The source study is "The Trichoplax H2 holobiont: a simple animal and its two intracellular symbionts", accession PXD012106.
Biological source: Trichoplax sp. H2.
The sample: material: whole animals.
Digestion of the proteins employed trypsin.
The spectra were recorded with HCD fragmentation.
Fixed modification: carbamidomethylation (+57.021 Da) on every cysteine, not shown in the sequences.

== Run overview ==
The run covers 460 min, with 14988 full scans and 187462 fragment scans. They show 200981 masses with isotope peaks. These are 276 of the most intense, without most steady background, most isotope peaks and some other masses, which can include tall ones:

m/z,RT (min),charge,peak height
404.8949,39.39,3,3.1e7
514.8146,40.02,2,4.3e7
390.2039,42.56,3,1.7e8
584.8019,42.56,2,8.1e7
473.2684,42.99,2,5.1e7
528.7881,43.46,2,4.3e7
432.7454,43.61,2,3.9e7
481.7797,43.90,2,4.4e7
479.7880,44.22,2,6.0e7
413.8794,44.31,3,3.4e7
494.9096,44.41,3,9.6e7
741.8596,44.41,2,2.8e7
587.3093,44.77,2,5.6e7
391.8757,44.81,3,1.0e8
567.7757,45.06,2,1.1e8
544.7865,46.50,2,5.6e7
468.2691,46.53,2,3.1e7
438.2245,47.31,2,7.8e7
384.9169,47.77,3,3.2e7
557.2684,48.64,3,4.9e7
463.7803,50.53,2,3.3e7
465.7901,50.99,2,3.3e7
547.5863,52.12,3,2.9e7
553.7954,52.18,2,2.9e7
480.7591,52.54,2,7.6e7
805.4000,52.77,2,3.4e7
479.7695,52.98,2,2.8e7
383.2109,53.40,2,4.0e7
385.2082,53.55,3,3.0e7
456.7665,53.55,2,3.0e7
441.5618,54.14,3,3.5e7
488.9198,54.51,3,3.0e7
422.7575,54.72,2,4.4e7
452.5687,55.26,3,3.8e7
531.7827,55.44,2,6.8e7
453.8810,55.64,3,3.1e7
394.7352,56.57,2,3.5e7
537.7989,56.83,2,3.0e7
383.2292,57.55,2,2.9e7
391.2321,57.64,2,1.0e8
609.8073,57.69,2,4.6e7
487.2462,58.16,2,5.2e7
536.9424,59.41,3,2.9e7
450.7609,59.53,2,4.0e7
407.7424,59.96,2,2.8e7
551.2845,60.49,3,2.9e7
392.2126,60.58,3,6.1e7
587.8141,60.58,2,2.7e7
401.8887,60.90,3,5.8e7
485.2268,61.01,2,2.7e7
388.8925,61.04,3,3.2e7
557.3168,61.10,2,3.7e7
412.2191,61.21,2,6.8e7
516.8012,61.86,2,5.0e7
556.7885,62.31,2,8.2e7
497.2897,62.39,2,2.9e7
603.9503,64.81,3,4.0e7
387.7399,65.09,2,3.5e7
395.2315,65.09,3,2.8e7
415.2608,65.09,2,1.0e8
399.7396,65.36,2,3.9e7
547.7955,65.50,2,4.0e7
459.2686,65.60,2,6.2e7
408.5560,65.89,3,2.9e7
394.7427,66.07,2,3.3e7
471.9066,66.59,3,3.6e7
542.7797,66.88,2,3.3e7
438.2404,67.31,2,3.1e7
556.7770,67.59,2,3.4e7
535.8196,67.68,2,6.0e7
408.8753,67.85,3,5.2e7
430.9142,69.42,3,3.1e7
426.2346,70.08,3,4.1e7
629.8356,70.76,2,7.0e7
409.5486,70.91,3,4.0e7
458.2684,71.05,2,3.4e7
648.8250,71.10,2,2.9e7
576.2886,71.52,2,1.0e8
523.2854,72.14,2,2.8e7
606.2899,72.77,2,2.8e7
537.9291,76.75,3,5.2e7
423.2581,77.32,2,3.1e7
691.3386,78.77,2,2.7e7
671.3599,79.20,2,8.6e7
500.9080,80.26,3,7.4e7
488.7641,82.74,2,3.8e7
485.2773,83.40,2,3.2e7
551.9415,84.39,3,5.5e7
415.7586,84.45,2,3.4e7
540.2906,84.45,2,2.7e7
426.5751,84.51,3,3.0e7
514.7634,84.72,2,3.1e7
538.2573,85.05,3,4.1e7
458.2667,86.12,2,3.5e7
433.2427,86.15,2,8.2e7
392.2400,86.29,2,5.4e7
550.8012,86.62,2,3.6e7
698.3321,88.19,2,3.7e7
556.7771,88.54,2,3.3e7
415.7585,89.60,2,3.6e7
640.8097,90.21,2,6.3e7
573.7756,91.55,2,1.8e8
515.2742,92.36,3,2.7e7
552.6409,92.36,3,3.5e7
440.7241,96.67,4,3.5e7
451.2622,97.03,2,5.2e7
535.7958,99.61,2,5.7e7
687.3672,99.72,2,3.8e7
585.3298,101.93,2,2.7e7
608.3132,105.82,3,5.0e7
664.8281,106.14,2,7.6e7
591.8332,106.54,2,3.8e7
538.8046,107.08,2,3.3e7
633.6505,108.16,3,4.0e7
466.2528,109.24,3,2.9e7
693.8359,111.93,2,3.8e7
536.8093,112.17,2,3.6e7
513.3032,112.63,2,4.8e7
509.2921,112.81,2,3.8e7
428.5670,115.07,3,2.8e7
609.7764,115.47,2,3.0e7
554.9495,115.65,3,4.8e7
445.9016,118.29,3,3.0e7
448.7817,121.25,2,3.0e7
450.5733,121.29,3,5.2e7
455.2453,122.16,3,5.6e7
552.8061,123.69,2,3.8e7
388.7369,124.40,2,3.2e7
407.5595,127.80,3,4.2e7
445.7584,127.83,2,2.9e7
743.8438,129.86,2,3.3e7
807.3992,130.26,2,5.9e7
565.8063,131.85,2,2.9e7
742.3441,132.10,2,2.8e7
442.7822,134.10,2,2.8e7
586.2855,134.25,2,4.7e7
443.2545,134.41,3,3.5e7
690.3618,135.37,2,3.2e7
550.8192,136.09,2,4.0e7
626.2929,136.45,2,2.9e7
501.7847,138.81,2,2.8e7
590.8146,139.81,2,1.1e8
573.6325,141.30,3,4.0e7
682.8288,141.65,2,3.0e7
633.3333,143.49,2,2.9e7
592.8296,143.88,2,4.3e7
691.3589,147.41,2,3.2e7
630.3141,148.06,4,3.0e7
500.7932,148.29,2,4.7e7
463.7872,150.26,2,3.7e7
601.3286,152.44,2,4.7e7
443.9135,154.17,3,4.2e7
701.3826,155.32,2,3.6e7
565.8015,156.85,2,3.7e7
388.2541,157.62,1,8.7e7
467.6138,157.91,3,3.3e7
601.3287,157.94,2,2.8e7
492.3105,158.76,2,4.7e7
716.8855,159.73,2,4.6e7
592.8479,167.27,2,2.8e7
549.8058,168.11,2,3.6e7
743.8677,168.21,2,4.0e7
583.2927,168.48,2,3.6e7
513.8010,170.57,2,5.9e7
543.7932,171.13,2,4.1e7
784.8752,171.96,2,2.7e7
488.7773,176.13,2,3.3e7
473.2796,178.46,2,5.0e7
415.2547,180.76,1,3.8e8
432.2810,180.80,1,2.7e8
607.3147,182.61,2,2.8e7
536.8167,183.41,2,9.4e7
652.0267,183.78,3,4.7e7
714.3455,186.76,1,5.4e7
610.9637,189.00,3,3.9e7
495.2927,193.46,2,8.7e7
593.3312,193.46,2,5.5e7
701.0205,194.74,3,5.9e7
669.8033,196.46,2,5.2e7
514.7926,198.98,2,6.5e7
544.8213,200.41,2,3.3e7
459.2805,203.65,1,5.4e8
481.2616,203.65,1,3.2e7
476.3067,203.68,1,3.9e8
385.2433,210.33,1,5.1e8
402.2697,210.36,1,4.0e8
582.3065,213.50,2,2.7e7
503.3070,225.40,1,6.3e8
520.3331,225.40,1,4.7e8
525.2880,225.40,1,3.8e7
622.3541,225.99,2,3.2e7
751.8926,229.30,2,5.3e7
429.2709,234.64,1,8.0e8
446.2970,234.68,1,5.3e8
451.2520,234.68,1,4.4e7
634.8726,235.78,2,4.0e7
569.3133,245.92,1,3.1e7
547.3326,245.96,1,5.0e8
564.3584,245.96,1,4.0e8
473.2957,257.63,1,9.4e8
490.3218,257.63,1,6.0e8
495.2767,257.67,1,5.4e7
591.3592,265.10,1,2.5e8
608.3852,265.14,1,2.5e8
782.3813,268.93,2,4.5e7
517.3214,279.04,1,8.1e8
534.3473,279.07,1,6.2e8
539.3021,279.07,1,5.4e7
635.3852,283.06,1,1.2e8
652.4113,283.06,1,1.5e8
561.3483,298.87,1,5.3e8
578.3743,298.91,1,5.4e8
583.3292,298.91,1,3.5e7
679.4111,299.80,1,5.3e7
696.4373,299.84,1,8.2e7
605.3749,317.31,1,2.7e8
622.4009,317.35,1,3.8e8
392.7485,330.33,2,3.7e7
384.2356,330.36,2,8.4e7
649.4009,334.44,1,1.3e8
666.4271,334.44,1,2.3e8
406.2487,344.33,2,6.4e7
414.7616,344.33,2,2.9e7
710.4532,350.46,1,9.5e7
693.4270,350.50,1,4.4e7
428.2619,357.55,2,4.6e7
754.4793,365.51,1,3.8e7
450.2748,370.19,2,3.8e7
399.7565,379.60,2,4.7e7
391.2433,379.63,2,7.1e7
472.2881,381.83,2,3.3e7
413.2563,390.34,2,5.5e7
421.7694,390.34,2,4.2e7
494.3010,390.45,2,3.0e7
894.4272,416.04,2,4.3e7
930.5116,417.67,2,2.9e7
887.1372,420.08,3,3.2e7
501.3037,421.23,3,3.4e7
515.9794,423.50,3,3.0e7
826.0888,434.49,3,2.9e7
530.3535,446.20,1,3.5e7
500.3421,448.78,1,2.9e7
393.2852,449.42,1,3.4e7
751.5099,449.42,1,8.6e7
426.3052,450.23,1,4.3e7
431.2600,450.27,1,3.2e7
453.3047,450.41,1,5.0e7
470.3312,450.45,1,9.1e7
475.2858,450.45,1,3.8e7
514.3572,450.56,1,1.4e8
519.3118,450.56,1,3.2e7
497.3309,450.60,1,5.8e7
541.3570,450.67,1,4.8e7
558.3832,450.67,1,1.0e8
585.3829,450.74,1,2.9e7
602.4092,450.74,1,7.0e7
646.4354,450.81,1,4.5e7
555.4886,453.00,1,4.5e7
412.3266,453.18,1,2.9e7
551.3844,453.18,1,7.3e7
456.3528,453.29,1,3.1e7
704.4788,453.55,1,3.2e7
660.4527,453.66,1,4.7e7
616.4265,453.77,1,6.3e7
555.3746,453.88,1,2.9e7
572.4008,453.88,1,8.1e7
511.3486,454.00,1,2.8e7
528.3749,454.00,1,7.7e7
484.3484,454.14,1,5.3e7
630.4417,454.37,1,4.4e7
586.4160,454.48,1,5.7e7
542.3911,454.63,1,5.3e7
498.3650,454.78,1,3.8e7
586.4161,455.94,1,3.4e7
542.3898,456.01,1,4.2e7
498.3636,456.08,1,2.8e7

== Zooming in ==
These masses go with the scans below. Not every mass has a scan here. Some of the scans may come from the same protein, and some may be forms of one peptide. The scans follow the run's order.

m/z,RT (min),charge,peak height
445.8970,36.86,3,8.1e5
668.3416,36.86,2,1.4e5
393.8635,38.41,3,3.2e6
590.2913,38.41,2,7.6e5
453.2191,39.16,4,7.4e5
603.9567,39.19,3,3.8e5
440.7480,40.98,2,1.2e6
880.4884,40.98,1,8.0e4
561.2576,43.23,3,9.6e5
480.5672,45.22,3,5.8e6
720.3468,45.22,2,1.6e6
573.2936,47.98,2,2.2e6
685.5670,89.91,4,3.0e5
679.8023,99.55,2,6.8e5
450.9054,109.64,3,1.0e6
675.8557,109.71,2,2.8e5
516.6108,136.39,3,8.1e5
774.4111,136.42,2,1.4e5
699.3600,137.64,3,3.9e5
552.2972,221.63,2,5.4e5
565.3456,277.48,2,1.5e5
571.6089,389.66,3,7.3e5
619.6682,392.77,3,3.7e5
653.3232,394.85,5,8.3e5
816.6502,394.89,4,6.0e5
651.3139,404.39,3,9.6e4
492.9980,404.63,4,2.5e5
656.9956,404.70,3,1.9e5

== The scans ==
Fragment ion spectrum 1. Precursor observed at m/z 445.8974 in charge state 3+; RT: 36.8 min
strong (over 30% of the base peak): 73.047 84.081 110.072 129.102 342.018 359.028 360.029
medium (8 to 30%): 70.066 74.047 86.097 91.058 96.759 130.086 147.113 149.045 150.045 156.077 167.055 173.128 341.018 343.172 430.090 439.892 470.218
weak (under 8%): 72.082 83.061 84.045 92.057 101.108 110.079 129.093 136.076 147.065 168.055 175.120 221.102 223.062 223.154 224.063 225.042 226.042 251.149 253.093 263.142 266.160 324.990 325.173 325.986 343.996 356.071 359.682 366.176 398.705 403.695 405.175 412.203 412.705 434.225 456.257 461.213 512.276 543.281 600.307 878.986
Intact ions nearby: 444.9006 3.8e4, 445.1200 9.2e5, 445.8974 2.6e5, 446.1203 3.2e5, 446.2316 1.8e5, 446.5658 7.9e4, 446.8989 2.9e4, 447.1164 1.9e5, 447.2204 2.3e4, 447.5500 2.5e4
Annotation:
* 147.113 = y1 +K
* 512.276 = y4 +DIH
* 325.173 = y5²⁺ +H
* 343.172 = b3 +RAD
* 456.257 = b4 +L
* 543.281 = b5 +S
* 600.307 = b6 +G
* 412.705 = b8²⁺ +SH
* 470.218 = b9²⁺ +D
* 129.102 = y1-H2O
* 130.086 = y1-NH3
* 266.160 = y2-H2O
* 359.682 = y6-H2O²⁺
* 263.142 = b5-H2O²⁺
* 403.695 = b8-H2O²⁺
* 461.213 = b9-H2O²⁺
* 439.892 = p-H2O³⁺
* 366.176 = internal HDI
* 84.081 = imm(K-NH3)
* 86.097 = imm(L/I)
* 101.108 = imm(K)
* 110.072 = imm(H)
Candidate: RADLSGSHDIHK
How sure: 99%
From: SH3 domain-containing protein (TRIADDRAFT_59818, B3S6I6, Trichoplax adhaerens)

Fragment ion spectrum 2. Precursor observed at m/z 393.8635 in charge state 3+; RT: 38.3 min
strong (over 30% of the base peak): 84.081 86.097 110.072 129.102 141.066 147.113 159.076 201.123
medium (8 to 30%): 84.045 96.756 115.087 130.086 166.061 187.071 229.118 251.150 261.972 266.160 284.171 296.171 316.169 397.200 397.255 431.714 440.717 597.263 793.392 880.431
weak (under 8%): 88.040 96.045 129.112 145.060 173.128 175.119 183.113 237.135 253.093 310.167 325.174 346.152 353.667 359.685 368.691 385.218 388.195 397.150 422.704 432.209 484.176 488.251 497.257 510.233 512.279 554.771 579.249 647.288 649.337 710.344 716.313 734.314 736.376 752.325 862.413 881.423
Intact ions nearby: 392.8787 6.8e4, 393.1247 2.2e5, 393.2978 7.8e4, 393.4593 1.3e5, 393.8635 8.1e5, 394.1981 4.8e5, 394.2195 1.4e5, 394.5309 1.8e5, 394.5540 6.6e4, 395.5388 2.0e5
Relative to scan 1, this peptide measures about 156.10 Da lighter. Recurring here: that scan's y1, y4 and y5²⁺. Moved by the same mass: scan 1's b3 to 187.071 (b2 here).
Annotation:
* 147.113 = y1 +K
* 284.171 = y2 +H
* 397.255 = y3 +I
* 512.279 = y4 +D
* 649.337 = y5 +H
* 325.174 = y5²⁺
* 736.376 = y6 +S
* 368.691 = y6²⁺
* 793.392 = y7 +G
* 397.200 = y7²⁺
* 880.431 = y8 +S
* 440.717 = y8²⁺
* 497.257 = y9²⁺ +L
* 554.771 = y10²⁺ +D
* 187.071 = b2 +AD
* 129.102 = y1-H2O
* 130.086 = y1-NH3
* 266.160 = y2-H2O
* 316.169 = y5-H2O²⁺
* 359.685 = y6-H2O²⁺
* 862.413 = y8-H2O
* 431.714 = y8-H2O²⁺
* 432.209 = y8-NH3²⁺
* 488.251 = y9-H2O²⁺
* 159.076 = a2
* 145.060 = internal SG
* 173.128 = internal LS-CO
* 183.113 = internal LS-H2O
* 201.123 = internal LS
* 229.118 = internal DL
* 251.150 = internal IH
* 253.093 = internal HD
* 84.081 = imm(K-NH3)
* 86.097 = imm(L/I)
* 88.040 = imm(D)
* 110.072 = imm(H)
Candidate: ADLSGSHDIHK
How sure: 99%
From: SH3 domain-containing protein (TRIADDRAFT_59818, B3S6I6, Trichoplax adhaerens)

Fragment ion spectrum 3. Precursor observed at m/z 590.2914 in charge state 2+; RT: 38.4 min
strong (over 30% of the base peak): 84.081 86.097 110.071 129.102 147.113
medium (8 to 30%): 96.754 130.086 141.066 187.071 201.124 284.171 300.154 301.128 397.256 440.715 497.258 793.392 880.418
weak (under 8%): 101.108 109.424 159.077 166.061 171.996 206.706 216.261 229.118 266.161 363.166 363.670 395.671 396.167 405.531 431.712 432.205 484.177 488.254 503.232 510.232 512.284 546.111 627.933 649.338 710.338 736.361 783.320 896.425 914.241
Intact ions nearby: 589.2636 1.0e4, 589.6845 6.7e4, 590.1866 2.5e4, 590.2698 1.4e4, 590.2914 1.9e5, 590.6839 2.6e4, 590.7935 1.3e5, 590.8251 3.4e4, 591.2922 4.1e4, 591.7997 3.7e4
Same neutral mass as scan 2, at another charge and at about the same time. Shared peaks include scan 2's y2, y3, y4, y5, y7, y8, y8²⁺ and y9²⁺.
Annotation:
* 147.113 = y1 +K
* 284.171 = y2 +H
* 397.256 = y3 +I
* 512.284 = y4 +D
* 649.338 = y5 +H
* 793.392 = y7 +GS
* 880.418 = y8 +S
* 440.715 = y8²⁺
* 497.258 = y9²⁺ +L
* 187.071 = b2 +AD
* 300.154 = b3 +L
* 783.320 = b8
* 129.102 = y1-H2O
* 130.086 = y1-NH3
* 266.161 = y2-H2O
* 431.712 = y8-H2O²⁺
* 432.205 = y8-NH3²⁺
* 488.254 = y9-H2O²⁺
* 159.077 = a2
* 201.124 = internal LS
* 229.118 = internal DL
* 503.232 = internal HDIH
* 84.081 = imm(K-NH3)
* 86.097 = imm(L/I)
* 101.108 = imm(K)
* 110.071 = imm(H)
Candidate: ADLSGSHDIHK
How sure: 99%
From: SH3 domain-containing protein (TRIADDRAFT_59818, B3S6I6, Trichoplax adhaerens)

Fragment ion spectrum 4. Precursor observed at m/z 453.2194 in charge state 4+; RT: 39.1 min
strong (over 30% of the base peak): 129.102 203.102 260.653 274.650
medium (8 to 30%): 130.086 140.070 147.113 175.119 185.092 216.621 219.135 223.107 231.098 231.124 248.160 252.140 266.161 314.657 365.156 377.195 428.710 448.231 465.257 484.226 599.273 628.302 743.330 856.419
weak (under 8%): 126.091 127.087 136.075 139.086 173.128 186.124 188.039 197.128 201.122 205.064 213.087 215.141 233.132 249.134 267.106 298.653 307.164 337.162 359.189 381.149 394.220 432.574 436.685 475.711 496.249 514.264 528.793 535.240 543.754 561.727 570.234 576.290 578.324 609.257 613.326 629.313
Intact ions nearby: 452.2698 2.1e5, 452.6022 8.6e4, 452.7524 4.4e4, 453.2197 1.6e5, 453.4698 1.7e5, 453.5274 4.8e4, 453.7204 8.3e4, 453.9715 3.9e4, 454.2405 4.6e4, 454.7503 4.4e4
Annotation:
* 147.113 = y1 +K
* 248.160 = y2 +T
* 514.264 = y4 +HE
* 628.302 = y5 +N
* 314.657 = y5²⁺
* 743.330 = y6 +D
* 856.419 = y7 +I
* 428.710 = y7²⁺
* 543.754 = y9²⁺ +TE
* 266.161 = b2 +KH
* 394.220 = b3 +Q
* 465.257 = b4 +A
* 233.132 = b4²⁺
* 298.653 = b5²⁺ +M
* 129.102 = y1-H2O
* 130.086 = y1-NH3
* 359.189 = y3-H2O
* 496.249 = y4-H2O
* 484.226 = y8-H2O²⁺
* 535.240 = y9-NH3²⁺
* 599.273 = y10-NH3²⁺
* 249.134 = b2-NH3
* 377.195 = b3-NH3
* 448.231 = b4-NH3
* 337.162 = internal HQA
* 381.149 = internal NHE
Candidate: KHQAMQTEIDNHETK
How sure: 99%
From: SH3 domain-containing protein (TRIADDRAFT_59818, B3S6I6, Trichoplax adhaerens)

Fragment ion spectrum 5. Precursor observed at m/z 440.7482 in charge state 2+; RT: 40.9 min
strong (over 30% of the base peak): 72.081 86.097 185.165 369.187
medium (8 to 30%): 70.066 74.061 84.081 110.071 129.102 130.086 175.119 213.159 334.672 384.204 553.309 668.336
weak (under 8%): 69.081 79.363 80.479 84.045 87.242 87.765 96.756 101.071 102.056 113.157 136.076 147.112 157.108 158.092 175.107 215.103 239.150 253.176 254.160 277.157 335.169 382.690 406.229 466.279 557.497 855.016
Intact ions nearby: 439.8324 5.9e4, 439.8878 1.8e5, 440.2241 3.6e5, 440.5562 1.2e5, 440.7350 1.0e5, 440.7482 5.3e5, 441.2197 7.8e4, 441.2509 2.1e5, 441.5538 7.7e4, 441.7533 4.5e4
Annotation:
* 175.119 = y1 +R
* 466.279 = y3 +YK
* 553.309 = y4 +S
* 277.157 = y4²⁺
* 668.336 = y5 +D
* 334.672 = y5²⁺
* 384.204 = y6²⁺ +V
* 213.159 = b2 +LV
* 157.108 = y1-H2O
* 158.092 = y1-NH3
* 185.165 = a2
* 215.103 = internal VD
* 72.081 = imm(V)
* 84.081 = imm(K-NH3)
* 86.097 = imm(L/I)
* 136.076 = imm(Y)
Candidate: LVDSYKR
How sure: 95%
From: SH3 domain-containing protein (TRIADDRAFT_59818, B3S6I6, Trichoplax adhaerens)

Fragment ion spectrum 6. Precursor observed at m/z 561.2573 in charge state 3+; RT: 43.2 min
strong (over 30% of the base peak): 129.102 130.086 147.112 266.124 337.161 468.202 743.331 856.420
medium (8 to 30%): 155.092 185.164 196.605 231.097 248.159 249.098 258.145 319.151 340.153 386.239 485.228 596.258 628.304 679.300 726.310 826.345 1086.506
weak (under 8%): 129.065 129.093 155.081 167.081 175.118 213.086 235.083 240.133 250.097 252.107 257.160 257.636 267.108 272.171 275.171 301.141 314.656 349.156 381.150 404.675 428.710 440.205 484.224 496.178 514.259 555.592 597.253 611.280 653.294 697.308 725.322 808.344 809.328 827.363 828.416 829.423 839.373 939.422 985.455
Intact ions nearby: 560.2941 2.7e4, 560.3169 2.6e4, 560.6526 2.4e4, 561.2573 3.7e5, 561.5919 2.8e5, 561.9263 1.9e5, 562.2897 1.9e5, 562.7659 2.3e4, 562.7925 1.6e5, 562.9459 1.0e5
Relative to scan 4, this peptide measures about 128.10 Da lighter. Shared peaks include that scan's y1, y2, y4, y5, y5²⁺, y6, y7 and y7²⁺. Shifted by that mass: that scan's b3 to 266.124 (b2 here), b4 to 337.161 (b3 here).
Annotation:
* 147.112 = y1 +K
* 248.159 = y2 +T
* 514.259 = y4 +HE
* 257.636 = y4²⁺
* 628.304 = y5 +N
* 314.656 = y5²⁺
* 743.331 = y6 +D
* 856.420 = y7 +I
* 428.710 = y7²⁺
* 985.455 = y8 +E
* 1086.506 = y9 +T
* 266.124 = b2 +HQ
* 337.161 = b3 +A
* 468.202 = b4 +M
* 596.258 = b5 +Q
* 697.308 = b6 +T
* 349.156 = b6²⁺
* 826.345 = b7 +E
* 939.422 = b8 +I
* 653.294 = b11²⁺ +DNH
* 129.102 = y1-H2O
* 130.086 = y1-NH3
* 611.280 = y5-NH3
* 725.322 = y6-H2O
* 726.310 = y6-NH3
* 484.224 = y8-H2O²⁺
* 249.098 = b2-NH3
* 319.151 = b3-H2O
* 679.300 = b6-H2O
* 340.153 = b6-H2O²⁺
* 808.344 = b7-H2O
* 809.328 = b7-NH3
* 404.675 = b7-H2O²⁺
* 440.205 = a4
* 213.086 = internal TE-H2O
* 231.097 = internal TE
* 252.107 = internal NH
* 267.108 = internal HE
* 381.150 = internal NHE
* 496.178 = internal DNHE
Candidate: HQAMQTEIDNHETK
How sure: 99%
From: SH3 domain-containing protein (TRIADDRAFT_59818, B3S6I6, Trichoplax adhaerens)

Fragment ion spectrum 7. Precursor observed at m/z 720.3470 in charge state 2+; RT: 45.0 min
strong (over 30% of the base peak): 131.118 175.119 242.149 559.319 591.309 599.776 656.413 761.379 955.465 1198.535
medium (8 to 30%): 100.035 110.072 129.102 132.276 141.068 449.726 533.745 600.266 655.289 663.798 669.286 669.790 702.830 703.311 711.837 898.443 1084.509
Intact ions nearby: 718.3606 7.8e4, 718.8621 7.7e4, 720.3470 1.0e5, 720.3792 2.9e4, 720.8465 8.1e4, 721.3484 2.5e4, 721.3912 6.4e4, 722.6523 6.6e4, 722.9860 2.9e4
Annotation:
* 175.119 = y1 +R
* 559.319 = y5
* 761.379 = y7 +SD
* 898.443 = y8 +H
* 449.726 = y8²⁺
* 955.465 = y9 +G
* 1084.509 = y10 +E
* 1198.535 = y11 +N
* 599.776 = y11²⁺
* 663.798 = y12²⁺ +Q
* 242.149 = b2 +LQ
* 533.745 = y10-H2O²⁺
* 655.289 = y12-NH3²⁺
* 711.837 = p-NH3²⁺
* 110.072 = imm(H)
Candidate: LQNEGHSDAEAIR
How sure: 99%
From: SH3 domain-containing protein (TRIADDRAFT_59818, B3S6I6, Trichoplax adhaerens)

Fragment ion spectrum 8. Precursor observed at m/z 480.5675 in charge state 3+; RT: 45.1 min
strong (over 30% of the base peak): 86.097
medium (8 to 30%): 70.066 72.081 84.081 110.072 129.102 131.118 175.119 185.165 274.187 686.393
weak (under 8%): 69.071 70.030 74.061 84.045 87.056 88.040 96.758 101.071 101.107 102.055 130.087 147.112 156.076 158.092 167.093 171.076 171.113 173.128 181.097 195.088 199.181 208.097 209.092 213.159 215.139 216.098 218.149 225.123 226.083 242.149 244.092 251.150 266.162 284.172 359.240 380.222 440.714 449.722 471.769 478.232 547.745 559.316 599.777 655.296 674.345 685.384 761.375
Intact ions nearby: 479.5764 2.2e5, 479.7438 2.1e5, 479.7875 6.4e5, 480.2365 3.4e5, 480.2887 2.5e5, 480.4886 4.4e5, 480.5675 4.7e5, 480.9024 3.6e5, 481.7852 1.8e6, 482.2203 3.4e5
Same neutral mass as scan 7, at another charge and at about the same time. Recurring here: that scan's b2, y1, y5, y7, y8²⁺ and y11²⁺.
Annotation:
* 175.119 = y1 +R
* 359.240 = y3 +AI
* 559.316 = y5 +AE
* 674.345 = y6 +D
* 761.375 = y7 +S
* 449.722 = y8²⁺ +H
* 478.232 = y9²⁺ +G
* 599.777 = y11²⁺ +NE
* 242.149 = b2 +LQ
* 158.092 = y1-NH3
* 440.714 = y8-H2O²⁺
* 655.296 = y12-NH3²⁺
* 225.123 = b2-NH3
* 84.045 = imm(E-H2O)
* 86.097 = imm(L/I)
* 87.056 = imm(N)
* 88.040 = imm(D)
* 101.071 = imm(Q)
* 102.055 = imm(E)
* 110.072 = imm(H)
Candidate: LQNEGHSDAEAIR
How sure: 99%
From: SH3 domain-containing protein (TRIADDRAFT_59818, B3S6I6, Trichoplax adhaerens)

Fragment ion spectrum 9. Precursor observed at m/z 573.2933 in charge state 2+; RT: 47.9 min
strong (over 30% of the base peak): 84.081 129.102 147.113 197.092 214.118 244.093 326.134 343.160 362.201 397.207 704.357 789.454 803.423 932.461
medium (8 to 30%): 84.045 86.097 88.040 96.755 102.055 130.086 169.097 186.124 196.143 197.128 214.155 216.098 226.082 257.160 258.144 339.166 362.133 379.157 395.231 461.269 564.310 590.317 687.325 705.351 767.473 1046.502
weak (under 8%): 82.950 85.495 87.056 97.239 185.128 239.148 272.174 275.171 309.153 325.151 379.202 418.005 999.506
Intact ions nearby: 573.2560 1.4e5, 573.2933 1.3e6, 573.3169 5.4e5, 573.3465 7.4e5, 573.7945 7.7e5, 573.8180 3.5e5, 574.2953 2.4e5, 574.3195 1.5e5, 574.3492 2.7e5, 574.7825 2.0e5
Annotation:
* 147.113 = y1 +K
* 275.171 = y2 +Q
* 362.201 = y3 +S
* 461.269 = y4 +V
* 590.317 = y5 +E
* 704.357 = y6 +N
* 803.423 = y7 +V
* 932.461 = y8 +E
* 1046.502 = y9 +N
* 214.118 = b2 +VN
* 343.160 = b3 +E
* 129.102 = y1-H2O
* 130.086 = y1-NH3
* 257.160 = y2-H2O
* 258.144 = y2-NH3
* 687.325 = y6-NH3
* 197.092 = b2-NH3
* 325.151 = b3-H2O
* 326.134 = b3-NH3
* 186.124 = a2
* 216.098 = internal SQ
* 226.082 = internal NE-H2O
* 244.093 = internal NE
* 84.045 = imm(E-H2O)
* 84.081 = imm(K-NH3)
* 87.056 = imm(N)
* 102.055 = imm(E)
Candidate: VNEVNEVSQK
How sure: 99%
From: SH3 domain-containing protein (TRIADDRAFT_59818, B3S6I6, Trichoplax adhaerens)

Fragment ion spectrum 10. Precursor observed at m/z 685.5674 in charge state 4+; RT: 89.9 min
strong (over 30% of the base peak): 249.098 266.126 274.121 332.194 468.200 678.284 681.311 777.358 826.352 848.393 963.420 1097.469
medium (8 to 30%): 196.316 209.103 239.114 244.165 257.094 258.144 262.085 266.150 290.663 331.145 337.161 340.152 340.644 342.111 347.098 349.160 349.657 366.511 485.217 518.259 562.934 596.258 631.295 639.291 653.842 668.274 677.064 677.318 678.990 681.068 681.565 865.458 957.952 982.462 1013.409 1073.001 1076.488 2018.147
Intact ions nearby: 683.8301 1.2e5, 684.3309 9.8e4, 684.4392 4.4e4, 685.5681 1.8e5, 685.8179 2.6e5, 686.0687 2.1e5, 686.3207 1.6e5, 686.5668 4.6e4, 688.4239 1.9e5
Relative to scan 6, this peptide measures about 1057.49 Da heavier. The peaks in common include that scan's b2, b3, b4, b5, b6²⁺ and b7.
Annotation:
* 332.194 = y3 +GQK
* 518.259 = y5 +AD
* 678.284 = y6 +C
* 777.358 = y7 +V
* 848.393 = y8 +A
* 963.420 = y9 +D
* 1076.488 = y10 +I
* 266.126 = b2 +HQ
* 337.161 = b3 +A
* 468.200 = b4 +M
* 596.258 = b5 +Q
* 349.160 = b6²⁺ +T
* 826.352 = b7 +E
* 631.295 = b16³⁺
* 258.144 = y2-NH3
* 249.098 = b2-NH3
* 340.152 = b6-H2O²⁺
* 340.644 = b6-NH3²⁺
* 681.068 = p-H2O⁴⁺
* 681.311 = p-NH3⁴⁺
* 331.145 = internal QAM
* 681.565 = p-NH3⁴⁺ iso1
Candidate: HQAMQTEIDNHETKIDAVCADGQK
How sure: 99%
From: SH3 domain-containing protein (TRIADDRAFT_59818, B3S6I6, Trichoplax adhaerens)

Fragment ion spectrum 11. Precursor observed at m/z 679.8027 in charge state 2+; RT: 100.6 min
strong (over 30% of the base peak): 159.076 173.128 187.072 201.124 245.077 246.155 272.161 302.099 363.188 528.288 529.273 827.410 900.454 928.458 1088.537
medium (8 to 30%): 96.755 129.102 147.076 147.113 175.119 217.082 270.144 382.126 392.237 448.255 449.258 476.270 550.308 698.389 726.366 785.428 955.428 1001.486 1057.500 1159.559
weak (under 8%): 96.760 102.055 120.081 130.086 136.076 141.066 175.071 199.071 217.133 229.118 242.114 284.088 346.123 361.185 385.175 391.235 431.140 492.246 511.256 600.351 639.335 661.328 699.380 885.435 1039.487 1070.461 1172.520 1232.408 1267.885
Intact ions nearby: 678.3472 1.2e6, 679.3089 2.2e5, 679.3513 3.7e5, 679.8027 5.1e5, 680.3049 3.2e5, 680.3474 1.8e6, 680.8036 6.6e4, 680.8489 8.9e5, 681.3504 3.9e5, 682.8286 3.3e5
Annotation:
* 147.113 = y1 +K
* 363.188 = y3 +SE
* 476.270 = y4 +I
* 639.335 = y5 +Y
* 726.366 = y6 +S
* 827.410 = y7 +T
* 928.458 = y8 +T
* 1057.500 = y9 +E
* 1172.520 = y10 +D
* 187.072 = b2 +DA
* 302.099 = b3 +D
* 431.140 = b4 +E
* 129.102 = y1-H2O
* 130.086 = y1-NH3
* 1039.487 = y9-H2O
* 284.088 = b3-H2O
* 159.076 = a2
* 346.123 = internal DET
* 102.055 = imm(E)
* 136.076 = imm(Y)
Candidate: DADETTSYISEK
How sure: 99%
From: SH3 domain-containing protein (TRIADDRAFT_59818, B3S6I6, Trichoplax adhaerens)

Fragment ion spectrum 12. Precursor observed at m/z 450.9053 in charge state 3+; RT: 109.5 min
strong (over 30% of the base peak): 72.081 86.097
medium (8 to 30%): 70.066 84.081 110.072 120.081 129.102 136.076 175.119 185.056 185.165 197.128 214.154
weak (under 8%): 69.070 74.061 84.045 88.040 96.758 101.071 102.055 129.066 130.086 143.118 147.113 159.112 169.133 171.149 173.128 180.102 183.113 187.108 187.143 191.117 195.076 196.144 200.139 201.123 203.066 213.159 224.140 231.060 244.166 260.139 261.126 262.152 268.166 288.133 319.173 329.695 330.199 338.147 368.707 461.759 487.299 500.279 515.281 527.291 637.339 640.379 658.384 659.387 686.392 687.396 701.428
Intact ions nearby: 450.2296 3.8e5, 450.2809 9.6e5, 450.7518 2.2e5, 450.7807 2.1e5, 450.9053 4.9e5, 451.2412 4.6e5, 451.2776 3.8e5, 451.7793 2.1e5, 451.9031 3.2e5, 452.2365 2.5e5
Annotation:
* 147.113 = y1 +K
* 74.061 = y1²⁺
* 244.166 = y2 +P
* 500.279 = y5 +AAN
* 637.339 = y6 +H
* 319.173 = y6²⁺
* 368.707 = y7²⁺ +V
* 461.759 = y9²⁺ +SV
* 231.060 = b2 +DD
* 129.102 = y1-H2O
* 130.086 = y1-NH3
* 88.040 = a1
* 203.066 = a2
* 70.066 = imm(P)
* 72.081 = imm(V)
* 84.081 = imm(K-NH3)
* 110.072 = imm(H)
Candidate: DDVVSVVHAANPK
How sure: 99%
From: SH3 domain-containing protein (TRIADDRAFT_59818, B3S6I6, Trichoplax adhaerens)

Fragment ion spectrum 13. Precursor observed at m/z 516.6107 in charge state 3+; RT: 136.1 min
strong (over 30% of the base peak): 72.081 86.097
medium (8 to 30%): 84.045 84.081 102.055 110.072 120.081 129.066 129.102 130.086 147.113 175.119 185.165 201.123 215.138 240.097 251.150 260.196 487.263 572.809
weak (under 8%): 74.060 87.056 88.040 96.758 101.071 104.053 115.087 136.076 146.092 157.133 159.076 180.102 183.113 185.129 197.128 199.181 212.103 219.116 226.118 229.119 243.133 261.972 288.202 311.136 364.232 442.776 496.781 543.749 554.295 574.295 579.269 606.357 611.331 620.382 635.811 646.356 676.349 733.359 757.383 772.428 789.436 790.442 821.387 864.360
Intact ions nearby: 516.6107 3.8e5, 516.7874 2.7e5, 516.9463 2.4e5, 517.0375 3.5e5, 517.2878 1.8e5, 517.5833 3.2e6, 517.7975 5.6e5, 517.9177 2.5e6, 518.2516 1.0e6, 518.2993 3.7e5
Annotation:
* 147.113 = y1 +K
* 74.060 = y1²⁺
* 260.196 = y2 +L
* 496.781 = y8²⁺
* 554.295 = y9²⁺ +D
* 646.356 = y11²⁺ +AL
* 129.102 = y1-H2O
* 130.086 = y1-NH3
* 240.097 = b2-NH3
* 311.136 = b3-NH3
* 543.749 = b9-H2O²⁺
* 579.269 = b10-H2O²⁺
* 635.811 = b11-H2O²⁺
* 101.071 = a1
* 84.045 = imm(Q-NH3)
* 84.081 = imm(K-NH3)
* 86.097 = imm(L/I)
* 87.056 = imm(N)
* 88.040 = imm(D)
* 136.076 = imm(Y)
Candidate: QQALDDRYNALLK
How sure: 90%
From: SH3 domain-containing protein (TRIADDRAFT_59818, B3S6I6, Trichoplax adhaerens)

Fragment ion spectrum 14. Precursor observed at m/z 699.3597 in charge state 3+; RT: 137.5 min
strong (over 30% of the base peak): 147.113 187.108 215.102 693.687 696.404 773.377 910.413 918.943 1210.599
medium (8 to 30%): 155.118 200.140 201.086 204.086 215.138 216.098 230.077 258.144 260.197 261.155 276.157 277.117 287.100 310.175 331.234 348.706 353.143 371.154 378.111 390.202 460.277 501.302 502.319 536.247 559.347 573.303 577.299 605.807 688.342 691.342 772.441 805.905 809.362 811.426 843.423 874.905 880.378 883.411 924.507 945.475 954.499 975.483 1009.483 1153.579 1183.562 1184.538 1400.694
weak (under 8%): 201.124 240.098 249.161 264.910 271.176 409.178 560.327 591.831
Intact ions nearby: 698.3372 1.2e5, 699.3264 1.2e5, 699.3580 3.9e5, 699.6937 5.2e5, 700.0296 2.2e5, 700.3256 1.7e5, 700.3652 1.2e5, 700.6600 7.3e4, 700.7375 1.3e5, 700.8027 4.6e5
Annotation:
* 147.113 = y1 +K
* 260.197 = y2 +L
* 331.234 = y3 +A
* 460.277 = y4 +E
* 559.347 = y5 +V
* 696.404 = y6 +H
* 348.706 = y6²⁺
* 811.426 = y7 +D
* 924.507 = y8 +L
* 1153.579 = y10 +ND
* 577.299 = y10²⁺
* 1210.599 = y11 +G
* 605.807 = y11²⁺
* 805.905 = y15²⁺
* 200.140 = b2 +KA
* 271.176 = b3 +A
* 573.303 = b6 +NTS
* 773.377 = b8 +AE
* 883.411 = b17²⁺
* 918.943 = b18²⁺ +A
* 975.483 = b19²⁺ +L
* 874.905 = b17-NH3²⁺
* 910.413 = b18-NH3²⁺
* 693.687 = p-NH3³⁺
* 201.086 = internal AE
* 216.098 = internal NT
* 230.077 = internal ND
* 287.100 = internal GND
Candidate: KAANTSAELGNDLDHVEALK
How sure: 99%
From: SH3 domain-containing protein (TRIADDRAFT_59818, B3S6I6, Trichoplax adhaerens)

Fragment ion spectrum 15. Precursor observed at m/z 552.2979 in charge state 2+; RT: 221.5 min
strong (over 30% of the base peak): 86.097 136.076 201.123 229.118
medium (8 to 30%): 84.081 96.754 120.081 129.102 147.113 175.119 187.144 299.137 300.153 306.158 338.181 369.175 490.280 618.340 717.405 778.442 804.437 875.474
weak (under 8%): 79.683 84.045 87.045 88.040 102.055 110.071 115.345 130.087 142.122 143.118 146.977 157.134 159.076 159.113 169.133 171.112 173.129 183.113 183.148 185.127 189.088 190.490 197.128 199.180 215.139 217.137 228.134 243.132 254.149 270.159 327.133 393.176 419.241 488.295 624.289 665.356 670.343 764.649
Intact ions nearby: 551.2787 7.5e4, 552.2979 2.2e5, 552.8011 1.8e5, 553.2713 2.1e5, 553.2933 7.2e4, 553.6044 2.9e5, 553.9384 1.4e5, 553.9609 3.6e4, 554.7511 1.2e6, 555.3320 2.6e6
Annotation:
* 175.119 = y1 +R
* 306.158 = y2 +M
* 419.241 = y3 +L
* 490.280 = y4 +A
* 618.340 = y5 +Q
* 717.405 = y6 +V
* 804.437 = y7 +S
* 875.474 = y8 +A
* 229.118 = b2 +DL
* 300.153 = b3 +A
* 369.175 = b4-H2O
* 88.040 = a1
* 201.123 = a2
* 157.134 = internal LA-CO
* 159.076 = internal AS
* 185.127 = internal LA
* 228.134 = internal VQ
* 84.045 = imm(Q-NH3)
* 86.097 = imm(L/I)
Candidate: DLASVQALMR
How sure: 99%
From: SH3 domain-containing protein (TRIADDRAFT_59818, B3S6I6, Trichoplax adhaerens)

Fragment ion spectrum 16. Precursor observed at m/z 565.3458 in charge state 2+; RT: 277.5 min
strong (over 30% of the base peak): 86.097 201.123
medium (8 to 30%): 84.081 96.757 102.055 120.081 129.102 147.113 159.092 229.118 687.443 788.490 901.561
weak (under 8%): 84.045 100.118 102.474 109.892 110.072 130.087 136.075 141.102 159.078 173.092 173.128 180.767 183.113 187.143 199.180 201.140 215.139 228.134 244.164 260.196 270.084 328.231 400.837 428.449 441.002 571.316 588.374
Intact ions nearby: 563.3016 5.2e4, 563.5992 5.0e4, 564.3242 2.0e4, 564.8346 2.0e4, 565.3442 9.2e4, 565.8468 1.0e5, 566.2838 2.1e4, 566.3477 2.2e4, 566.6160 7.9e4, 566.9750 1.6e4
Annotation:
* 147.113 = y1 +K
* 260.196 = y2 +I
* 588.374 = y5 +QSL
* 687.443 = y6 +V
* 788.490 = y7 +T
* 901.561 = y8 +L
* 229.118 = b2 +DL
* 129.102 = y1-H2O
* 130.087 = y1-NH3
* 201.123 = a2
* 187.143 = internal LT-CO
* 215.139 = internal LT
* 228.134 = internal VQ
* 84.045 = imm(Q-NH3)
* 84.081 = imm(K-NH3)
* 86.097 = imm(L/I)
Candidate: DLLTVQSLIK
How sure: 99%
From: SH3 domain-containing protein (TRIADDRAFT_59818, B3S6I6, Trichoplax adhaerens)

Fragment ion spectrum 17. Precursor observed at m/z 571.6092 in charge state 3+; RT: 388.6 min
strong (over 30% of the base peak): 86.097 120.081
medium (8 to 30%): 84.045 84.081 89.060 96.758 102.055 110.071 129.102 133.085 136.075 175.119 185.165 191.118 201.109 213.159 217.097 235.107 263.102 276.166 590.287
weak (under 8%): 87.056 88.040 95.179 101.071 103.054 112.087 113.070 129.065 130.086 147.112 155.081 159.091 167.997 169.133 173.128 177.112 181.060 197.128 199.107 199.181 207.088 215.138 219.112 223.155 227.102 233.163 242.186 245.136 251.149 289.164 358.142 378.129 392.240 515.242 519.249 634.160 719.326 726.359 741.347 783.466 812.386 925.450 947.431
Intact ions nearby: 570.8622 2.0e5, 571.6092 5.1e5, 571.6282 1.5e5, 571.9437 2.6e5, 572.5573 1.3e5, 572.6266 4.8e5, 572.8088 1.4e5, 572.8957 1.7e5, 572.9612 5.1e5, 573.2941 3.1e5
Annotation:
* 175.119 = y1 +R
* 276.166 = y2 +T
* 519.249 = y4 +NE
* 590.287 = y5 +A
* 719.326 = y6 +E
* 947.431 = y8 +DL
* 263.102 = b2 +FD
* 378.129 = b3 +D
* 235.107 = a2
* 242.186 = internal LK
* 84.045 = imm(E-H2O)
* 84.081 = imm(K-NH3)
* 86.097 = imm(L/I)
* 87.056 = imm(N)
* 88.040 = imm(D)
* 102.055 = imm(E)
* 112.087 = imm(R-NH3)
* 120.081 = imm(F)
Candidate: FDDFLKDLEANETR
How sure: 99%
From: SH3 domain-containing protein (TRIADDRAFT_59818, B3S6I6, Trichoplax adhaerens)

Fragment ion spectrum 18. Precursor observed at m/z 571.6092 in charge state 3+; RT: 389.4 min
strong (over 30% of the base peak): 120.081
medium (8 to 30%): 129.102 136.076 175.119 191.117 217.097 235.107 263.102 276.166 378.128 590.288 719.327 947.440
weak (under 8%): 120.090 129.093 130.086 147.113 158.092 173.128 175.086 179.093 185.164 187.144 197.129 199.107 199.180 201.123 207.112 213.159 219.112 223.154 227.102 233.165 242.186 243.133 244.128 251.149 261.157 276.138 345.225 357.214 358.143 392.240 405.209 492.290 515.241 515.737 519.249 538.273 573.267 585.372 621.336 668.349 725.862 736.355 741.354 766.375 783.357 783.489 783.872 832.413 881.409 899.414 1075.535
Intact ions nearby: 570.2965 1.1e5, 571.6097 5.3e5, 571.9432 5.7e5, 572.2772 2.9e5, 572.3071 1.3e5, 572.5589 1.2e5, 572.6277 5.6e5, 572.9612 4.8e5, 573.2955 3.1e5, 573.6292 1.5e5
Same precursor as scan 17. The peaks in common include scan 17's b2, b3, y1, y2, y4, y5, y6 and y8.
Annotation:
* 175.119 = y1 +R
* 276.166 = y2 +T
* 405.209 = y3 +E
* 519.249 = y4 +N
* 590.288 = y5 +A
* 719.327 = y6 +E
* 832.413 = y7 +L
* 947.440 = y8 +D
* 1075.535 = y9 +K
* 538.273 = y9²⁺
* 668.349 = y11²⁺ +FL
* 725.862 = y12²⁺ +D
* 263.102 = b2 +FD
* 378.128 = b3 +D
* 766.375 = b6 +FLK
* 881.409 = b7 +D
* 158.092 = y1-NH3
* 573.267 = y5-NH3
* 235.107 = a2
* 233.165 = internal FL-CO
* 242.186 = internal LK
* 243.133 = internal LE
* 244.128 = internal KD
* 261.157 = internal FL
* 357.214 = internal LKD
* 120.081 = imm(F)
Candidate: FDDFLKDLEANETR
How sure: 99%
From: SH3 domain-containing protein (TRIADDRAFT_59818, B3S6I6, Trichoplax adhaerens)

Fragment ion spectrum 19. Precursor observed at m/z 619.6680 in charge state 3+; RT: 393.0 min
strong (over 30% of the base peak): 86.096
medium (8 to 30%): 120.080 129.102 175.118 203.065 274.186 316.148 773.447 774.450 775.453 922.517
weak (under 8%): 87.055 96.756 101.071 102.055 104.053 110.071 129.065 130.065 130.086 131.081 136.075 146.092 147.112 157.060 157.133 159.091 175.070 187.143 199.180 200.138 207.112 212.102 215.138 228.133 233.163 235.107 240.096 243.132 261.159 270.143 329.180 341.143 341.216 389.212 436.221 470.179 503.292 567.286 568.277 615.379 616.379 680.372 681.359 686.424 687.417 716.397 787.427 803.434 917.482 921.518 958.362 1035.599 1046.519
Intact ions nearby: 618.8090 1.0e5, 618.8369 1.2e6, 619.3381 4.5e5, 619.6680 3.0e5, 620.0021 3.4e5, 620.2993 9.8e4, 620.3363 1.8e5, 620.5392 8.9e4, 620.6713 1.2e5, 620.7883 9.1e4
Annotation:
* 147.112 = y1 +K
* 803.434 = y6
* 917.482 = y7 +N
* 1046.519 = y8 +E
* 129.102 = y1-H2O
* 130.086 = y1-NH3
* 240.096 = b2-NH3
* 341.143 = b3-NH3
* 567.286 = b5-H2O
* 568.277 = b5-NH3
* 680.372 = b6-H2O
* 681.359 = b6-NH3
* 922.517 = b8-H2O
* 101.071 = a1
* 329.180 = internal TLN
* 341.216 = internal LNL
* 86.096 = imm(L/I)
* 87.055 = imm(N)
* 102.055 = imm(E)
* 159.091 = imm(W)
Candidate: QQTLNLLENWDNLKK
How sure: 90%
From: SH3 domain-containing protein (TRIADDRAFT_59818, B3S6I6, Trichoplax adhaerens)
Apparently also in the isolation window: SDLFSALIDVR (2+), giving y1 175.118, b2 203.065, y2 274.186, b3 316.148, y3 389.212, y5 615.379, y6 686.424, y7 773.447

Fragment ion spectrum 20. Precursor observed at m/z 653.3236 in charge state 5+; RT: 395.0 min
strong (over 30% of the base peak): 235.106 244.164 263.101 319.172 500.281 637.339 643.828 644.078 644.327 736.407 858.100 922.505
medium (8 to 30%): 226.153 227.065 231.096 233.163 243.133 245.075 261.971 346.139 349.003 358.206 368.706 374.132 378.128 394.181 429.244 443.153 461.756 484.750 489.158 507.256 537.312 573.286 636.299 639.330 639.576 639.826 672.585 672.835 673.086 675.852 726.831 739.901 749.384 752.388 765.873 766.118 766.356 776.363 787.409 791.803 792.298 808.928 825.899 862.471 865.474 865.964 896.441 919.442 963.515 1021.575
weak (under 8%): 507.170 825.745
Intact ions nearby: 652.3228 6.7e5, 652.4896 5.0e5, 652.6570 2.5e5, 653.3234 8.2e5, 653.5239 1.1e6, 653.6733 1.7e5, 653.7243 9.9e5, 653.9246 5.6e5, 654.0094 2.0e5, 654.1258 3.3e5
Against scan 12, the neutral mass is about 1911.89 Da heavier. Recurring here: that scan's y2, y5, y6, y6²⁺, y7²⁺ and y9²⁺.
Annotation:
* 244.164 = y2 +PK
* 358.206 = y3 +N
* 429.244 = y4 +A
* 500.281 = y5 +A
* 637.339 = y6 +H
* 319.172 = y6²⁺
* 736.407 = y7 +V
* 368.706 = y7²⁺
* 922.505 = y9 +SV
* 461.756 = y9²⁺
* 1021.575 = y10 +V
* 675.852 = y13²⁺ +DDV
* 739.901 = y14²⁺ +K
* 787.409 = y22³⁺
* 825.745 = y23³⁺ +D
* 858.100 = y24³⁺ +P
* 896.441 = y25³⁺ +D
* 226.153 = y2-H2O
* 378.128 = internal DFD
* 394.181 = internal HAAN
* 507.170 = internal EDFD
Candidate: ALEDFDPDSSHELSLQKDDVVSVVHAANPK
How sure: 90%
From: SH3 domain-containing protein (TRIADDRAFT_59818, B3S6I6, Trichoplax adhaerens)
Apparently also in the isolation window: ASQQIMHSLTLLETCVK (3+), giving y4 507.256, y5 636.299, y6 749.384, y7 862.471, y8 963.515

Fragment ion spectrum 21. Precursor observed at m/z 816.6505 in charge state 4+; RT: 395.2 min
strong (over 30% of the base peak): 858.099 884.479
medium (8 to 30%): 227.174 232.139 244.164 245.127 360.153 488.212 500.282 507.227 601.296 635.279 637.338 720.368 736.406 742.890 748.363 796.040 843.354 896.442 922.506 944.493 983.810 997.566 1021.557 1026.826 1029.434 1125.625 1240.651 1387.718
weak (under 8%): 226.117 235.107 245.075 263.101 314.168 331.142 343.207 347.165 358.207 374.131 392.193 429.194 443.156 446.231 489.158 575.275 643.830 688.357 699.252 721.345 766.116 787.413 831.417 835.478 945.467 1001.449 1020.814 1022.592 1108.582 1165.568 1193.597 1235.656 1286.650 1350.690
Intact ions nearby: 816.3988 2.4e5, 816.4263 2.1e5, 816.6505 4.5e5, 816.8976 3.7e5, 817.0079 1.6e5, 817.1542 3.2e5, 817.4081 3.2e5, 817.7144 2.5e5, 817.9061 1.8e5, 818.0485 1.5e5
Annotation:
* 244.164 = y2 +PK
* 358.207 = y3 +N
* 500.282 = y5 +AA
* 637.338 = y6 +H
* 736.406 = y7 +V
* 835.478 = y8 +V
* 922.506 = y9 +S
* 1235.656 = y12 +DVV
* 1350.690 = y13 +D
* 787.413 = y22³⁺
* 1286.650 = y24²⁺ +PD
* 858.099 = y24³⁺
* 896.442 = y25³⁺ +D
* 983.810 = y27³⁺ +DF
* 1026.826 = y28³⁺ +E
* 314.168 = b3 +ALE
* 429.194 = b4 +D
* 945.467 = b26³⁺
* 360.153 = internal FDP
Candidate: ALEDFDPDSSHELSLQKDDVVSVVHAANPK at M+1
How sure: 98%
From: SH3 domain-containing protein (TRIADDRAFT_59818, B3S6I6, Trichoplax adhaerens)

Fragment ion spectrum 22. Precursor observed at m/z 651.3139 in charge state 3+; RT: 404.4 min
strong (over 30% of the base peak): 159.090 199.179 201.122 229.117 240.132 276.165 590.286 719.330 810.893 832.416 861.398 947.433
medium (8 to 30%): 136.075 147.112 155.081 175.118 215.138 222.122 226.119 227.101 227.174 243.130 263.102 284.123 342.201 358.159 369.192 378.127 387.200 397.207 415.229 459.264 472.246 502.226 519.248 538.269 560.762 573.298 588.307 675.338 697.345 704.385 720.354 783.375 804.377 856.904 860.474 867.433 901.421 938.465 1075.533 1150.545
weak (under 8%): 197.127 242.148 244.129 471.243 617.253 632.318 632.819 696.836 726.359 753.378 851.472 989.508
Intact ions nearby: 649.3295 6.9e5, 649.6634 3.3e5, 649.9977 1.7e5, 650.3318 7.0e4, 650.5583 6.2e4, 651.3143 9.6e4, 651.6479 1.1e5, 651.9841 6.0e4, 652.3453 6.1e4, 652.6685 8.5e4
Relative to scan 17, the neutral mass is about 239.11 Da heavier. Shared peaks include that scan's y1, y2, y4, y5, y6 and y8. Moved by the same mass: that scan's b2 to 502.226 (b4 here), b3 to 617.253 (b5 here).
Annotation:
* 175.118 = y1 +R
* 276.165 = y2 +T
* 519.248 = y4 +NE
* 590.286 = y5 +A
* 719.330 = y6 +E
* 832.416 = y7 +L
* 947.433 = y8 +D
* 1075.533 = y9 +K
* 538.269 = y9²⁺
* 783.375 = y13²⁺
* 856.904 = y14²⁺ +F
* 240.132 = b2 +(-17.03)-QK
* 387.200 = b3 +F
* 502.226 = b4 +D
* 617.253 = b5 +D
* 560.762 = b9²⁺
* 222.122 = b2-H2O
* 369.192 = b3-H2O
* 358.159 = internal DLE
* 378.127 = internal FDD
Candidate: (-17.03)-QKFDDFLKDLEANETR
How sure: 90%
From: SH3 domain-containing protein (TRIADDRAFT_59818, B3S6I6, Trichoplax adhaerens)

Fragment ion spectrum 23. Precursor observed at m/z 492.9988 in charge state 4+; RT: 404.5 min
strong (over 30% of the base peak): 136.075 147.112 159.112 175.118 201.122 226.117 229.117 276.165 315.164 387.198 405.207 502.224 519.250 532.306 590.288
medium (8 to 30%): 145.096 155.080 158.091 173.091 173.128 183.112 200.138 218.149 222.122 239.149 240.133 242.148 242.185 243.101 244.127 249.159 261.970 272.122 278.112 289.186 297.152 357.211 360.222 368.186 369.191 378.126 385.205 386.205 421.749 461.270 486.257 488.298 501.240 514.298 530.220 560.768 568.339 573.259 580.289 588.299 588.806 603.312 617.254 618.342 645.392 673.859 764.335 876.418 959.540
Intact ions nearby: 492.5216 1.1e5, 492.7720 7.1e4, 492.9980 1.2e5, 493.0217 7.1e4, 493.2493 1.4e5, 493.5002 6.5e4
Compared with scan 22, the neutral mass is about 17.05 Da heavier. Shared peaks include scan 22's y1, y2 and y5.
Annotation:
* 175.118 = y1 +R
* 276.165 = y2 +T
* 405.207 = y3 +E
* 590.288 = y5 +AN
* 519.250 = b4
* 158.091 = y1-NH3
* 573.259 = y5-NH3
* 239.149 = b2-H2O
* 240.133 = b2-NH3
* 387.198 = b3-NH3
* 501.240 = b4-H2O
* 502.224 = b4-NH3
* 617.254 = b5-NH3
* 876.418 = b7-H2O
* 560.768 = b9-NH3²⁺
* 357.211 = internal LKD
* 378.126 = internal FDD
* 486.257 = internal KDLE
Candidate: QKFDDFLKDLEANETR
How sure: 90%
From: SH3 domain-containing protein (TRIADDRAFT_59818, B3S6I6, Trichoplax adhaerens)
Apparently also in the isolation window: AKDINKEVYNFLATAAAK (4+), giving y1 147.112, b2 200.138, y2 218.149, y3 289.186, b3 315.164, y4 360.222, y5 461.270, y6 532.306, y7 645.392

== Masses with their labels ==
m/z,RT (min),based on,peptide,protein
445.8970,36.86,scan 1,RADLSGSHDIHK,SH3 domain-containing protein (B3S6I6)
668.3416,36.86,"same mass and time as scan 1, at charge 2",RADLSGSHDIHK,SH3 domain-containing protein (B3S6I6)
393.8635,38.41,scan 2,ADLSGSHDIHK,SH3 domain-containing protein (B3S6I6)
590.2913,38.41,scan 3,ADLSGSHDIHK,SH3 domain-containing protein (B3S6I6)
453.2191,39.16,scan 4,KHQAMQTEIDNHETK,SH3 domain-containing protein (B3S6I6)
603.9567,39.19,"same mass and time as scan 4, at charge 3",KHQAMQTEIDNHETK,SH3 domain-containing protein (B3S6I6)
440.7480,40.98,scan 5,LVDSYKR,SH3 domain-containing protein (B3S6I6)
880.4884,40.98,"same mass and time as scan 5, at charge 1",LVDSYKR,SH3 domain-containing protein (B3S6I6)
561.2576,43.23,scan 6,HQAMQTEIDNHETK,SH3 domain-containing protein (B3S6I6)
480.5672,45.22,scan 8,LQNEGHSDAEAIR,SH3 domain-containing protein (B3S6I6)
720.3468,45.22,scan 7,LQNEGHSDAEAIR,SH3 domain-containing protein (B3S6I6)
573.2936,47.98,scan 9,VNEVNEVSQK,SH3 domain-containing protein (B3S6I6)
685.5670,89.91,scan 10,HQAMQTEIDNHETKIDAVCADGQK,SH3 domain-containing protein (B3S6I6)
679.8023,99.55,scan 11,DADETTSYISEK,SH3 domain-containing protein (B3S6I6)
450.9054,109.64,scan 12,DDVVSVVHAANPK,SH3 domain-containing protein (B3S6I6)
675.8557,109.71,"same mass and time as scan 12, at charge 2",DDVVSVVHAANPK,SH3 domain-containing protein (B3S6I6)
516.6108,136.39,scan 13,QQALDDRYNALLK,SH3 domain-containing protein (B3S6I6)
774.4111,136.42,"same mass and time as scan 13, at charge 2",QQALDDRYNALLK,SH3 domain-containing protein (B3S6I6)
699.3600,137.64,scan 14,KAANTSAELGNDLDHVEALK,SH3 domain-containing protein (B3S6I6)
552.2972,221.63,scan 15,DLASVQALMR,SH3 domain-containing protein (B3S6I6)
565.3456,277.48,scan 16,DLLTVQSLIK,SH3 domain-containing protein (B3S6I6)
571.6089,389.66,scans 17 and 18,FDDFLKDLEANETR,SH3 domain-containing protein (B3S6I6)
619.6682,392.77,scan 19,QQTLNLLENWDNLKK,SH3 domain-containing protein (B3S6I6)
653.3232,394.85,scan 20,ALEDFDPDSSHELSLQKDDVVSVVHAANPK,SH3 domain-containing protein (B3S6I6)
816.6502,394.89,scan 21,ALEDFDPDSSHELSLQKDDVVSVVHAANPK at M+1,SH3 domain-containing protein (B3S6I6)
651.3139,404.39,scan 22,(-17.03)-QKFDDFLKDLEANETR,SH3 domain-containing protein (B3S6I6)
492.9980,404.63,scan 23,QKFDDFLKDLEANETR,SH3 domain-containing protein (B3S6I6)
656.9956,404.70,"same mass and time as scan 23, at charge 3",QKFDDFLKDLEANETR,SH3 domain-containing protein (B3S6I6)

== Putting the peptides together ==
- Scans 1, 2, 3, 4, 5, 6, 7, 8, 9, 10, 11, 12, 13, 14, 15, 16, 17, 18, 19, 20, 21, 22 and 23: 18 peptides of SH3 domain-containing protein (TRIADDRAFT_59818, B3S6I6, Trichoplax adhaerens). These scans cover residues 825-859, 953-982, 1050-1062, 1071-1077, 1095-1168, 1174-1185, 1189-1200 and 1212-1221 of its 2413 residues.